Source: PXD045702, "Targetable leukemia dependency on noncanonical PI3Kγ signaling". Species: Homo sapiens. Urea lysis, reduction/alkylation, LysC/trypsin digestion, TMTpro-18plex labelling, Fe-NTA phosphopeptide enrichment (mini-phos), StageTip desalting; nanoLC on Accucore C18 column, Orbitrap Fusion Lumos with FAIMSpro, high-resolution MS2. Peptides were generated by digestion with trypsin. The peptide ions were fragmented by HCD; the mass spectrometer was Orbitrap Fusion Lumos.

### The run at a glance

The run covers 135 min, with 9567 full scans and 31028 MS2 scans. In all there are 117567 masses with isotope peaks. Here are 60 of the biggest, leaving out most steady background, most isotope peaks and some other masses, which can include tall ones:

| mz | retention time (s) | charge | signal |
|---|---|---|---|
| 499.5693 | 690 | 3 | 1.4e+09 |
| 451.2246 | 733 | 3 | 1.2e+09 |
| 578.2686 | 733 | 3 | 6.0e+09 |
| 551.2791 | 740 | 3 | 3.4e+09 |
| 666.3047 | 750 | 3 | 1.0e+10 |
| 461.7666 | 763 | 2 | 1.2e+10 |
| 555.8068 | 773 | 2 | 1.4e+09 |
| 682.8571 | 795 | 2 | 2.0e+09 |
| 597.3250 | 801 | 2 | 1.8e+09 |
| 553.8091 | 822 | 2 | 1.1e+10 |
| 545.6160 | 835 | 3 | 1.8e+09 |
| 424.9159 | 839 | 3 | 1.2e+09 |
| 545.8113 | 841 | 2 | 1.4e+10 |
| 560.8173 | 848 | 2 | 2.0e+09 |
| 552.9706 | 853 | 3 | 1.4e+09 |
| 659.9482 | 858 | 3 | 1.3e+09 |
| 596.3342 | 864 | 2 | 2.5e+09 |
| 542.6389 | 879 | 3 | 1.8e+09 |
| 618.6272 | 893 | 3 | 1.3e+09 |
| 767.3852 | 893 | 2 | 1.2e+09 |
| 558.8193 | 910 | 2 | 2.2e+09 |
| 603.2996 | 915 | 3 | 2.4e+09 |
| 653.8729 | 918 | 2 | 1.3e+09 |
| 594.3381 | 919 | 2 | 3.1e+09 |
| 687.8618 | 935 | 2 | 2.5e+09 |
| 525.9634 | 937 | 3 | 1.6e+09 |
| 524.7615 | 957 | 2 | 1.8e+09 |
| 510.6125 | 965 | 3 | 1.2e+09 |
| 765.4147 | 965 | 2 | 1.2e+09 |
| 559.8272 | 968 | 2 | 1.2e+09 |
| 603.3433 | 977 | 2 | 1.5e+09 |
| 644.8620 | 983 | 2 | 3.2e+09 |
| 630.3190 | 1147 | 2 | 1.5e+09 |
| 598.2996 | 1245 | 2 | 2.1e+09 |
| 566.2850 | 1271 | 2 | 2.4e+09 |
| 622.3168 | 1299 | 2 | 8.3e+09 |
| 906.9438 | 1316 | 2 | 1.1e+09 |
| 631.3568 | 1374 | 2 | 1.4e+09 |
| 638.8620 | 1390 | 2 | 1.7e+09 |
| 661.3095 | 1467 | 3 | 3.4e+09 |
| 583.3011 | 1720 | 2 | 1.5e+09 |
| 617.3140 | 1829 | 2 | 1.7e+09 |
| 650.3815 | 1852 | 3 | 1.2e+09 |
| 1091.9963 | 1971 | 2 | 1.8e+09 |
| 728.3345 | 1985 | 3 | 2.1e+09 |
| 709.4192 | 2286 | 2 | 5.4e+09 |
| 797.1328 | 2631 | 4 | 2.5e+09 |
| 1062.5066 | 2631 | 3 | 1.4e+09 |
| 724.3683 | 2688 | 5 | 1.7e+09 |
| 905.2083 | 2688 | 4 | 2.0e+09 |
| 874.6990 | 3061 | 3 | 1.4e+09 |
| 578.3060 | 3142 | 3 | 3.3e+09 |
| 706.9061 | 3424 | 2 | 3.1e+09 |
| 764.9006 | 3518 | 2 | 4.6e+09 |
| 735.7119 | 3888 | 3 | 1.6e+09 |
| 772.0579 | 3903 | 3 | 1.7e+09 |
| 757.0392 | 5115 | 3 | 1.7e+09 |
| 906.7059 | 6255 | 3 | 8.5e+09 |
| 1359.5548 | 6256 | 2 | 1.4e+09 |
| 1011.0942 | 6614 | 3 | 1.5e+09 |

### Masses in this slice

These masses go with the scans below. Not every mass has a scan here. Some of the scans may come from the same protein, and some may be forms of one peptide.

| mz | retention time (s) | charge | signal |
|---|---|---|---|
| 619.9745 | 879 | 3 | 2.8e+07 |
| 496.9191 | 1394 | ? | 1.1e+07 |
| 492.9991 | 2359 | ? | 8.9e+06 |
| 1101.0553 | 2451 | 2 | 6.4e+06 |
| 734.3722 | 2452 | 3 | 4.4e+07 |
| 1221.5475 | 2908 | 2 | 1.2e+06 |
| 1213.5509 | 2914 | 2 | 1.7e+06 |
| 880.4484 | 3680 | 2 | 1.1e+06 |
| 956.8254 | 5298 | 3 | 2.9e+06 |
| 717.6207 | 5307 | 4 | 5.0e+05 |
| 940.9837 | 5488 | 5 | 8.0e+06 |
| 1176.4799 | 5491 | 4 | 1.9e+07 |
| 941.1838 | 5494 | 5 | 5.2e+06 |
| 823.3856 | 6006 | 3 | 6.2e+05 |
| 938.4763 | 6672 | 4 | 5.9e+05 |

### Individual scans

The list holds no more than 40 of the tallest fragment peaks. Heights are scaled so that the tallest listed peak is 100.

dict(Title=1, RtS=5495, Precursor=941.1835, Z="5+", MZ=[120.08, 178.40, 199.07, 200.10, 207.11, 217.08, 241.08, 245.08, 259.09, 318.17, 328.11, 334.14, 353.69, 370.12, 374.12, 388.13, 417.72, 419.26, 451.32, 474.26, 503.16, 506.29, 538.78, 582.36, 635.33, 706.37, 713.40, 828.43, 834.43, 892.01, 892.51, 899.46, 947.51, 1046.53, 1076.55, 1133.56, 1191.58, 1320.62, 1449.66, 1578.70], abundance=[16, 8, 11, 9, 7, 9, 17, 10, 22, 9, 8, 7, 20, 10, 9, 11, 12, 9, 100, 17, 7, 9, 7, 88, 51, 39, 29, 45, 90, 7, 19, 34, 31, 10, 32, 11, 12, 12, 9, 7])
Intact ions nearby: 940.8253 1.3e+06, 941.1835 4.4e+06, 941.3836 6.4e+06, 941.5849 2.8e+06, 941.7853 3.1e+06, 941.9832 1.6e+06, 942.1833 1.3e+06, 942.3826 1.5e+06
Peak annotations: 120.08 -> immonium F | 199.07 -> int(SE-H2O) | 200.10 -> int(AQ) | 217.08 -> int(SE) | 241.08 -> int(EE-H2O) | 245.08 -> int(ED) | 259.09 -> int(EE) | 334.14 -> int(FAD) | 370.12 -> int(EEE-H2O) | 374.12 -> int(EDE) | 388.13 -> int(EEE) | 419.26 -> b(1) | 451.32 -> y(1) | 503.16 -> int(EDEE) | 506.29 -> b(2) | 582.36 -> y(2) | 635.33 -> b(3) | 706.37 -> b(4) | 713.40 -> y(3) | 828.43 -> y(4) | 834.43 -> b(5) | 899.46 -> y(5) | 947.51 -> b(6) | 1046.53 -> y(6) | 1076.55 -> b(7) | 1133.56 -> y(7) | 1191.58 -> b(8) | 1320.62 -> b(9) | 1449.66 -> b(10) | 1578.70 -> b(11)
Possible sequences: {"[+304.2071]-NSEAQLEDEEEEEEDGLSEEC[+57.0215]EEEES[+79.9663]ESFADMMK[+304.2071] at M+1": 0.50, "[+304.2071]-NSEAQLEDEEEEEEDGLS[+79.9663]EEC[+57.0215]EEEESESFADMMK[+304.2071] at M+1": 0.40}
Source protein: Pseudouridylate synthase 7 homolog (PUS7, Q96PZ0)

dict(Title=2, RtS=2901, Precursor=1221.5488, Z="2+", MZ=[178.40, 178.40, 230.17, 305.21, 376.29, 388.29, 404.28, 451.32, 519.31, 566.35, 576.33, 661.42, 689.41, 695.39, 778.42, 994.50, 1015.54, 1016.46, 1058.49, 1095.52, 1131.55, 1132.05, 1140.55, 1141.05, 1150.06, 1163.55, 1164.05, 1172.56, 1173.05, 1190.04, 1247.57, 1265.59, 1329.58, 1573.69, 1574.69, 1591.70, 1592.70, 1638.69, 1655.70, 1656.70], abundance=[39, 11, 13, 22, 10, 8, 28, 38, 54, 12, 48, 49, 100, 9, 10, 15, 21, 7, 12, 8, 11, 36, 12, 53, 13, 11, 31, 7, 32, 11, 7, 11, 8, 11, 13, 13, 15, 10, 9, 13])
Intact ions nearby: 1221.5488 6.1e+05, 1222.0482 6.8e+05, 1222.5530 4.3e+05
Peak annotations: 305.21 -> cleaved tag | 376.29 -> a(1) | 404.28 -> b(1) | 451.32 -> y(1) | 519.31 -> b(2) | 566.35 -> y(2) | 576.33 -> b(3) | 661.42 -> a(4) | 689.41 -> b(4) | 695.39 -> y(3) | 778.42 -> y(4)-CH4SO | 994.50 -> y(6)-CH4SO | 1015.54 -> b(7) | 1058.49 -> y(6) | 1172.56 -> parent-H3PO4++ | 1329.58 -> y(9)-H3PO4 | 1655.70 -> y(12)-H3PO4 | 1656.70 -> y(12)-H3PO4 isotope
Possible sequences: {"[+304.2071]-VDGIPNDS[+79.9663]SDSEM[+15.9949]EDK[+304.2071]": 0.55, "[+304.2071]-VDGIPNDSS[+79.9663]DSEM[+15.9949]EDK[+304.2071]": 0.40}
Source protein: 3'-5' RNA helicase YTHDC2 (YTHDC2, Q9H6S0)

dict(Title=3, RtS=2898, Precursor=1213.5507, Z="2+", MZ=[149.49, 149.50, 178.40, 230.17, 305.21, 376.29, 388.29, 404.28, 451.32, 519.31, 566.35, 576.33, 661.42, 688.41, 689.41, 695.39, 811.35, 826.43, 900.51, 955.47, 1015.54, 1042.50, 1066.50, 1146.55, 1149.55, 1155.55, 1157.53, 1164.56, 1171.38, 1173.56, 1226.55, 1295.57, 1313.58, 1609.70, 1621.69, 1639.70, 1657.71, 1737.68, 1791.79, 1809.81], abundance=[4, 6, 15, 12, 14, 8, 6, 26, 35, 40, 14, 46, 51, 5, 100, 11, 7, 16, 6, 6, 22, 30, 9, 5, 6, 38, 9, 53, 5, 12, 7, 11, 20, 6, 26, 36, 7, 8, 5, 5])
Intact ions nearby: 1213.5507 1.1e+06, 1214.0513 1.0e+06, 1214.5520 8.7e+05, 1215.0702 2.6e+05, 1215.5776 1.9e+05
Peak annotations: 305.21 -> cleaved tag | 376.29 -> a(1) | 404.28 -> b(1) | 451.32 -> y(1) | 519.31 -> b(2) | 566.35 -> y(2) | 576.33 -> b(3) | 661.42 -> a(4) | 689.41 -> b(4) | 695.39 -> y(3) | 826.43 -> y(4) | 900.51 -> b(6) | 955.47 -> y(5) | 1015.54 -> b(7) | 1042.50 -> y(6) | 1157.53 -> y(7) | 1164.56 -> parent-H3PO4++ | 1226.55 -> y(8)-H3PO4 | 1313.58 -> y(9)-H3PO4 | 1639.70 -> y(12)-H3PO4 | 1737.68 -> y(12) | 1809.81 -> y(14)-H3PO4
Possible sequences: {"[+304.2071]-VDGIPNDSS[+79.9663]DSEMEDK[+304.2071]": 0.80, "[+304.2071]-VDGIPNDS[+79.9663]SDSEMEDK[+304.2071]": 0.20}
Source protein: 3'-5' RNA helicase YTHDC2 (YTHDC2, Q9H6S0)

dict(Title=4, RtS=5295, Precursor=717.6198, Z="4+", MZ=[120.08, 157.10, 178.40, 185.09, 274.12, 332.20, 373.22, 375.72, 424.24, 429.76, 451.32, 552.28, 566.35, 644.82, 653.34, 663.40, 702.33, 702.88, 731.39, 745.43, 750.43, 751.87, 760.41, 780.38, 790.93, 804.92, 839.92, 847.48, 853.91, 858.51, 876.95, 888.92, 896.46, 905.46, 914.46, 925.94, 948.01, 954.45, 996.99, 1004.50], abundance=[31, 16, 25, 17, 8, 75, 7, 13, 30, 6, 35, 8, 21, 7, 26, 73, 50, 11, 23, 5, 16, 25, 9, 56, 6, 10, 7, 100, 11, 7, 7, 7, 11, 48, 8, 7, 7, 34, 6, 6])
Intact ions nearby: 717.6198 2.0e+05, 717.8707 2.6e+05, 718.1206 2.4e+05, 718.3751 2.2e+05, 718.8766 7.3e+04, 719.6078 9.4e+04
Peak annotations: 120.08 -> immonium F | 157.10 -> int(VG) | 185.09 -> int(PS) | 332.20 -> y(3)++ | 373.22 -> b(4)-H3PO4++ | 375.72 -> y(4)++ | 424.24 -> y(5)++ | 429.76 -> b(5)-H3PO4++ | 451.32 -> y(1) | 552.28 -> b(6)++ | 566.35 -> y(2) | 644.82 -> b(9)++ | 653.34 -> b(10)-H3PO4++ | 663.40 -> y(3) | 702.33 -> b(10)++ | 702.88 -> b(11)-H3PO4++ | 731.39 -> b(12)-H3PO4++ | 745.43 -> b(4)-H3PO4 | 750.43 -> y(4) | 751.87 -> b(11)++ | 780.38 -> b(12)++ | 804.92 -> b(13)-H3PO4++ | 847.48 -> y(5) | 853.91 -> b(13)++ | 858.51 -> b(5)-H3PO4 | 876.95 -> b(15)-H3PO4++ | 905.46 -> b(16)-H3PO4++ | 925.94 -> b(15)++ | 954.45 -> b(16)++
Possible sequences: {"[+304.2071]-RQSS[+79.9663]IFGGADVGFSGGIPSPDK[+304.2071]": 0.55, "[+304.2071]-RQS[+79.9663]SIFGGADVGFSGGIPSPDK[+304.2071]": 0.45}
Source protein: UV radiation resistance-associated gene protein (UVRAG, Q9P2Y5)

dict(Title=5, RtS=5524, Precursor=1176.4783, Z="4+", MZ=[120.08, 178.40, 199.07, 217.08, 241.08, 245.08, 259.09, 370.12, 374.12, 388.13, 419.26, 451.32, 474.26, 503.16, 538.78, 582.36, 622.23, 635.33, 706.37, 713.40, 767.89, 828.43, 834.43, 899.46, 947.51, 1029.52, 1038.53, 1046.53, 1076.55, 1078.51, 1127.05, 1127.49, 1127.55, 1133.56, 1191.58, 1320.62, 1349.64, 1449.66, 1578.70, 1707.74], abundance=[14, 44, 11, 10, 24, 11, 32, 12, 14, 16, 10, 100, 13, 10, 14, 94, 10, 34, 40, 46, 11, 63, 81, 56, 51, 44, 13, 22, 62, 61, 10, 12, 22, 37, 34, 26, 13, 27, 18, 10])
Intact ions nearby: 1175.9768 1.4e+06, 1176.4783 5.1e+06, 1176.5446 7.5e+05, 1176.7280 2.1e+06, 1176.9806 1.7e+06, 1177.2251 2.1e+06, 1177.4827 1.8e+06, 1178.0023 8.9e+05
Peak annotations: 120.08 -> immonium F | 199.07 -> int(SE-H2O) | 217.08 -> int(SE) | 241.08 -> int(EE-H2O) | 245.08 -> int(ED) | 259.09 -> int(EE) | 370.12 -> int(EEE-H2O) | 374.12 -> int(EDE) | 388.13 -> int(EEE) | 419.26 -> b(1) | 451.32 -> y(1) | 503.16 -> int(EDEE) | 582.36 -> y(2) | 635.33 -> b(3) | 706.37 -> b(4) | 713.40 -> y(3) | 828.43 -> y(4) | 834.43 -> b(5) | 899.46 -> y(5) | 947.51 -> b(6) | 1046.53 -> y(6) | 1076.55 -> b(7) | 1133.56 -> y(7) | 1191.58 -> b(8) | 1320.62 -> b(9) | 1349.64 -> y(9) | 1449.66 -> b(10) | 1578.70 -> b(11) | 1707.74 -> b(12)
Possible sequences: {"[+304.2071]-NSEAQLEDEEEEEEDGLS[+79.9663]EEC[+57.0215]EEEESESFADMMK[+304.2071] at M+2": 0.95}
Source protein: Pseudouridylate synthase 7 homolog (PUS7, Q96PZ0)

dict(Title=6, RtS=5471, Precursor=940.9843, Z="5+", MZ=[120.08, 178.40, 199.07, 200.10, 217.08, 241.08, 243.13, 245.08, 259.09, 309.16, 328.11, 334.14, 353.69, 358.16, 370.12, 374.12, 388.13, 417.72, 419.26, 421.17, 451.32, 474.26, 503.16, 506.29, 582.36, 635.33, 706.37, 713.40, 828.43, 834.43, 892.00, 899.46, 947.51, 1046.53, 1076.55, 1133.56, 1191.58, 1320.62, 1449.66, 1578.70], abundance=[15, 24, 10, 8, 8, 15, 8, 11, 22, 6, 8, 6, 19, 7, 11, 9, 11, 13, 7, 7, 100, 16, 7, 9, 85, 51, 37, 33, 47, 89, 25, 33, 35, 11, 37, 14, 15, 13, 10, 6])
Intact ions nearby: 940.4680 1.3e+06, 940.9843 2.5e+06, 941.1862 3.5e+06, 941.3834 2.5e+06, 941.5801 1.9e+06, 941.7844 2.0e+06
Peak annotations: 120.08 -> immonium F | 199.07 -> int(SE-H2O) | 200.10 -> int(AQ) | 217.08 -> int(SE) | 241.08 -> int(EE-H2O) | 243.13 -> int(LE) | 245.08 -> int(ED) | 259.09 -> int(EE) | 334.14 -> int(FAD) | 358.16 -> int(LED) | 370.12 -> int(EEE-H2O) | 374.12 -> int(EDE) | 388.13 -> int(EEE) | 419.26 -> b(1) | 421.17 -> int(SFAD) | 451.32 -> y(1) | 503.16 -> int(EDEE) | 506.29 -> b(2) | 582.36 -> y(2) | 635.33 -> b(3) | 706.37 -> b(4) | 713.40 -> y(3) | 828.43 -> y(4) | 834.43 -> b(5) | 899.46 -> y(5) | 947.51 -> b(6) | 1046.53 -> y(6) | 1076.55 -> b(7) | 1133.56 -> y(7) | 1191.58 -> b(8) | 1320.62 -> b(9) | 1449.66 -> b(10) | 1578.70 -> b(11)
Possible sequences: {"[+304.2071]-NSEAQLEDEEEEEEDGLSEEC[+57.0215]EEEES[+79.9663]ESFADMMK[+304.2071]": 0.55, "[+304.2071]-NSEAQLEDEEEEEEDGLS[+79.9663]EEC[+57.0215]EEEESESFADMMK[+304.2071]": 0.40}
Source protein: Pseudouridylate synthase 7 homolog (PUS7, Q96PZ0)

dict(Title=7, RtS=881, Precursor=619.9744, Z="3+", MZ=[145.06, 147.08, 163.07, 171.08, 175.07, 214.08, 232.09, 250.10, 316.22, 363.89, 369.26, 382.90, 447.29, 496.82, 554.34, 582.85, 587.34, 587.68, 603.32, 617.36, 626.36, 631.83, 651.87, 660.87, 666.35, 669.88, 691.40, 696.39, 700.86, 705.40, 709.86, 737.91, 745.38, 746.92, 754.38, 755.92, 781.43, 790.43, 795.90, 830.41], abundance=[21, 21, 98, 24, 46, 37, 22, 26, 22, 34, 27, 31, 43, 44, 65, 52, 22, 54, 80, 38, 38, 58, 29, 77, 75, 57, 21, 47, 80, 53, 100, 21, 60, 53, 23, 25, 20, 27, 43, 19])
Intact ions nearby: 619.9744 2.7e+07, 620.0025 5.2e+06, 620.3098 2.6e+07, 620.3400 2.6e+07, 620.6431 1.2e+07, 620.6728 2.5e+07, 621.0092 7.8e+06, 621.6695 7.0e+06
Peak annotations: 145.06 -> y(2)-H2O | 147.08 -> int(SS-CO) | 163.07 -> y(2) | 175.07 -> int(SS) | 232.09 -> y(3)-H2O | 250.10 -> y(3) | 369.26 -> b(1)++ | 447.29 -> b(3)-H3PO4++ | 496.82 -> b(4)-H3PO4++ | 554.34 -> b(5)-H3PO4++ | 582.85 -> b(6)-H3PO4++ | 603.32 -> b(5)++ | 626.36 -> b(7)-H3PO4++ | 631.83 -> b(6)++ | 666.35 -> b(7)-H2O++ | 669.88 -> b(8)-H3PO4++ | 705.40 -> b(9)-H3PO4++ | 709.86 -> b(8)-H2O++ | 745.38 -> b(9)-H2O++ | 754.38 -> b(9)++ | 755.92 -> b(10)-H3PO4++ | 795.90 -> b(10)-H2O++
Possible sequences: {"[+304.2071]-K[+304.2071]SS[+79.9663]VN[+0.9840]GSSATSSG": 0.60}
Source protein: Polycomb complex protein BMI-1 (BMI1, P35226), if the peptide is right

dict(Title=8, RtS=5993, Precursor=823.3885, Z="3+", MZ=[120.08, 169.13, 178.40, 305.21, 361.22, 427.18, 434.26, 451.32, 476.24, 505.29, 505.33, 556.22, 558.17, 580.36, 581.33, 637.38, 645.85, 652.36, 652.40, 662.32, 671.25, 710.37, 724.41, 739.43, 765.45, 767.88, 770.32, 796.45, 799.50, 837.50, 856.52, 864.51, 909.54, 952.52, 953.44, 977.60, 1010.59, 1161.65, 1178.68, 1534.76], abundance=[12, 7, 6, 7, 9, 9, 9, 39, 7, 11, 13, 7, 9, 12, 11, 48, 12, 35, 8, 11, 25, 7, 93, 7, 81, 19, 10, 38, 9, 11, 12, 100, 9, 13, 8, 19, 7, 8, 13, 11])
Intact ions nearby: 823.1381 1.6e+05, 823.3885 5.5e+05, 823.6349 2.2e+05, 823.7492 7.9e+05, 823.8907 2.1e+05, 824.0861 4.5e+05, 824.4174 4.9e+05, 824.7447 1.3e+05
Peak annotations: no assignments
Possible sequences: unassigned

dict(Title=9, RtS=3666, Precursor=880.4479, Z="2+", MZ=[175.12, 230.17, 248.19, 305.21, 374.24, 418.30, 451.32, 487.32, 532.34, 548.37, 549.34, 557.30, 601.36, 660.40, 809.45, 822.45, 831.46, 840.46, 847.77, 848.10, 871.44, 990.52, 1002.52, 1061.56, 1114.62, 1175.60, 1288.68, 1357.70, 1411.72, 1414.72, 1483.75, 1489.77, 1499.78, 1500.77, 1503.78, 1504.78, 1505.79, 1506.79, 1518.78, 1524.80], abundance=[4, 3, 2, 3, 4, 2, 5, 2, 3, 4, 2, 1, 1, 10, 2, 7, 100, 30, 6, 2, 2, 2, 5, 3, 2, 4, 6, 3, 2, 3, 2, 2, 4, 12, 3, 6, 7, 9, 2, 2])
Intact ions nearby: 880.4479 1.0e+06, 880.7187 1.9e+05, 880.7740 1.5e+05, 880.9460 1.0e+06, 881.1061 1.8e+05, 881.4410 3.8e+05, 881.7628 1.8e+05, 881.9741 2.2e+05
Peak annotations: 175.12 -> y(1) | 305.21 -> cleaved tag | 487.32 -> b(2)-H3PO4 | 557.30 -> a(2) | 601.36 -> b(3)-H3PO4 | 660.40 -> y(6) | 831.46 -> parent-H3PO4++ | 871.44 -> parent-H2O++ | 990.52 -> y(9) | 1002.52 -> b(7)-H3PO4 | 1061.56 -> y(10) | 1175.60 -> y(11) | 1288.68 -> y(12)
Possible sequences: {"[+304.2071]-S[+79.9663]LNANTDITSLAR": 0.99}
Source protein: Kinesin-associated protein 3 (KIFAP3, Q92845)

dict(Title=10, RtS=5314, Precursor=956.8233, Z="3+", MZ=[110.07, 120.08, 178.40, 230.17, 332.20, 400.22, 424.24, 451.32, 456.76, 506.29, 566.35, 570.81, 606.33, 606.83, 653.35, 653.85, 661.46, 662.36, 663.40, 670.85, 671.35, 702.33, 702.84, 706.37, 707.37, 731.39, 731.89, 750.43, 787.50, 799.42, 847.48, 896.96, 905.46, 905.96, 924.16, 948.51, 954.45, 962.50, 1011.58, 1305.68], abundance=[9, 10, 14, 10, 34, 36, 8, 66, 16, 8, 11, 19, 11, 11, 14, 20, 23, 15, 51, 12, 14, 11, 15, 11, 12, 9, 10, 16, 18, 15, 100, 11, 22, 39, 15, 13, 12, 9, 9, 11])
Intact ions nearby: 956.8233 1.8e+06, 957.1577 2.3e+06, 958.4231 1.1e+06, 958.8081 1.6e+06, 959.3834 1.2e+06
Peak annotations: 120.08 -> immonium F | 332.20 -> y(3)++ | 424.24 -> y(5)++ | 451.32 -> y(1) | 566.35 -> y(2) | 653.35 -> b(10)-H3PO4++ | 653.85 -> b(10)-H3PO4++ isotope | 663.40 -> y(3) | 702.33 -> b(10)++ | 702.84 -> b(10)++ isotope | 731.39 -> b(12)-H3PO4++ | 731.89 -> b(12)-H3PO4++ isotope | 750.43 -> y(4) | 847.48 -> y(5) | 905.46 -> b(16)-H3PO4++ | 905.96 -> b(16)-H3PO4++ isotope | 954.45 -> b(16)++ | 1305.68 -> b(10)-H3PO4
Possible sequences: {"[+304.2071]-RQSS[+79.9663]IFGGADVGFSGGIPSPDK[+304.2071] at M+1": 0.55, "[+304.2071]-RQS[+79.9663]SIFGGADVGFSGGIPSPDK[+304.2071] at M+1": 0.35}
Source protein: UV radiation resistance-associated gene protein (UVRAG, Q9P2Y5)

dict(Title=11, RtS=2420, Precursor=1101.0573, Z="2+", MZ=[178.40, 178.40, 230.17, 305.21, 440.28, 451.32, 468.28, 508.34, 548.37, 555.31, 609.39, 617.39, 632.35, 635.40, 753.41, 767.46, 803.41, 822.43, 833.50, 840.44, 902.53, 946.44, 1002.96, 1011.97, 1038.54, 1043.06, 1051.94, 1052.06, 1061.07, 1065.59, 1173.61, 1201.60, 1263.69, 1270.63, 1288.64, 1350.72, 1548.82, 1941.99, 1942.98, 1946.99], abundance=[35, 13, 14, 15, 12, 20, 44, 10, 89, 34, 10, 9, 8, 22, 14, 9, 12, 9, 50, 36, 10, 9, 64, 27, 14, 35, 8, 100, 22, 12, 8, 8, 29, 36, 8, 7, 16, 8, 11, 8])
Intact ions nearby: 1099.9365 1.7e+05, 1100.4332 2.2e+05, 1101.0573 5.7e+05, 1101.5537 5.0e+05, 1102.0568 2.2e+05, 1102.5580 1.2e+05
Peak annotations: 305.21 -> cleaved tag | 440.28 -> a(1) | 451.32 -> y(1) | 468.28 -> b(1) | 548.37 -> y(2) | 555.31 -> b(2) | 617.39 -> y(3)-H2O | 632.35 -> y(9)-H3PO4++ | 635.40 -> y(3) | 753.41 -> b(4) | 822.43 -> b(5)-H2O | 833.50 -> y(5) | 840.44 -> b(5) | 902.53 -> y(6)-H3PO4 | 1038.54 -> b(7) | 1052.06 -> parent-H3PO4++ | 1065.59 -> y(7)-H3PO4 | 1173.61 -> a(8) | 1201.60 -> b(8) | 1263.69 -> y(9)-H3PO4 | 1270.63 -> b(9)-H3PO4 | 1350.72 -> y(10)-H3PO4 | 1548.82 -> y(12)-H3PO4
Possible sequences: {"[+304.2071]-YSPTSPTYS[+79.9663]PTSPK[+304.2071]": 0.98}
Source protein: DNA-directed RNA polymerase II subunit RPB1 (POLR2A, P24928)

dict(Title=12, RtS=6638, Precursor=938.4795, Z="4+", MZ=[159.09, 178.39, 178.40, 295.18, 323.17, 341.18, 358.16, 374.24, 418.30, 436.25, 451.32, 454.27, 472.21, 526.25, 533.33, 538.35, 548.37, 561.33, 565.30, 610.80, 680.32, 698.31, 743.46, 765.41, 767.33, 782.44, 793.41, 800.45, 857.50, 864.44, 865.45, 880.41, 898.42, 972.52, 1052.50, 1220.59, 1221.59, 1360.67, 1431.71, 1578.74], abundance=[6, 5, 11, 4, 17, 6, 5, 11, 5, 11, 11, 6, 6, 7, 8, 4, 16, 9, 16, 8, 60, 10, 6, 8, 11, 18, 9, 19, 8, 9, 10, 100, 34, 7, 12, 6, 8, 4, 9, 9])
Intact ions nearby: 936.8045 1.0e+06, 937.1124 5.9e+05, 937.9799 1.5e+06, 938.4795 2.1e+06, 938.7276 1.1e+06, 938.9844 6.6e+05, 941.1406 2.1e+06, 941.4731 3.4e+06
Peak annotations: 159.09 -> immonium W | 451.32 -> y(1) | 533.33 -> b(2) | 548.37 -> y(2) | 743.46 -> b(4) | 857.50 -> b(5) | 1360.67 -> b(9) | 1431.71 -> b(10)
Possible sequences: {"[+304.2071]-VEPLNIDDC[+57.0215]APESPTPPPPPPPVGWGT[+79.9663]PK[+304.2071] at M+1": 0.50, "[+304.2071]-VEPLNIDDC[+57.0215]APES[+79.9663]PTPPPPPPPVGWGTPK[+304.2071] at M+1": 0.25, "[+304.2071]-VEPLNIDDC[+57.0215]APESPT[+79.9663]PPPPPPPVGWGTPK[+304.2071] at M+1": 0.10}
Source protein: ADP-ribosylation factor-like protein 13B (ARL13B, Q3SXY8)

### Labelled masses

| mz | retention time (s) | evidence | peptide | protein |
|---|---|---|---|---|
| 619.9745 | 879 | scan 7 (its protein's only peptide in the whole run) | [+304.2071]-K[+304.2071]SS[+79.9663]VN[+0.9840]GSSATSSG (uncertain) | BMI1, if the peptide is right (rests on one peptide) |
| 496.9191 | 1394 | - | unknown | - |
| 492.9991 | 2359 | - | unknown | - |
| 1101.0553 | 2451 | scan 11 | [+304.2071]-YSPTSPTYS[+79.9663]PTSPK[+304.2071] | POLR2A |
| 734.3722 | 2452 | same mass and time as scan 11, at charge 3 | [+304.2071]-YSPTSPTYS[+79.9663]PTSPK[+304.2071] | POLR2A |
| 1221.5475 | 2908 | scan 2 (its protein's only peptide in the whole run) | [+304.2071]-VDGIPNDS[+79.9663]SDSEM[+15.9949]EDK[+304.2071] (site uncertain) | YTHDC2 (rests on one peptide) |
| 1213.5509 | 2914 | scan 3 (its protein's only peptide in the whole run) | [+304.2071]-VDGIPNDSS[+79.9663]DSEMEDK[+304.2071] (site uncertain) | YTHDC2 (rests on one peptide) |
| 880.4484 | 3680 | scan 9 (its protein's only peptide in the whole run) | [+304.2071]-S[+79.9663]LNANTDITSLAR | KIFAP3 (rests on one peptide) |
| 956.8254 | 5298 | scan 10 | [+304.2071]-RQSS[+79.9663]IFGGADVGFSGGIPSPDK[+304.2071] at M+1 (site uncertain) | UVRAG |
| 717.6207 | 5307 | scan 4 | [+304.2071]-RQSS[+79.9663]IFGGADVGFSGGIPSPDK[+304.2071] (site uncertain) | UVRAG |
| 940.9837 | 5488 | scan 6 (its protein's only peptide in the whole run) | [+304.2071]-NSEAQLEDEEEEEEDGLSEEC[+57.0215]EEEES[+79.9663]ESFADMMK[+304.2071] (site uncertain) | PUS7 (rests on one peptide) |
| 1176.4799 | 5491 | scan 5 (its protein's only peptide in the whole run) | [+304.2071]-NSEAQLEDEEEEEEDGLS[+79.9663]EEC[+57.0215]EEEESESFADMMK[+304.2071] at M+2 | PUS7 (rests on one peptide) |
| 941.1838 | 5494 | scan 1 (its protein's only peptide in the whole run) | [+304.2071]-NSEAQLEDEEEEEEDGLSEEC[+57.0215]EEEES[+79.9663]ESFADMMK[+304.2071] at M+1 (site uncertain) | PUS7 (rests on one peptide) |
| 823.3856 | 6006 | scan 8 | unknown | - |
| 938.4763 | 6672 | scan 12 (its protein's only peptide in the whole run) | [+304.2071]-VEPLNIDDC[+57.0215]APESPTPPPPPPPVGWGT[+79.9663]PK[+304.2071] at M+1 (site uncertain) | ARL13B (rests on one peptide) |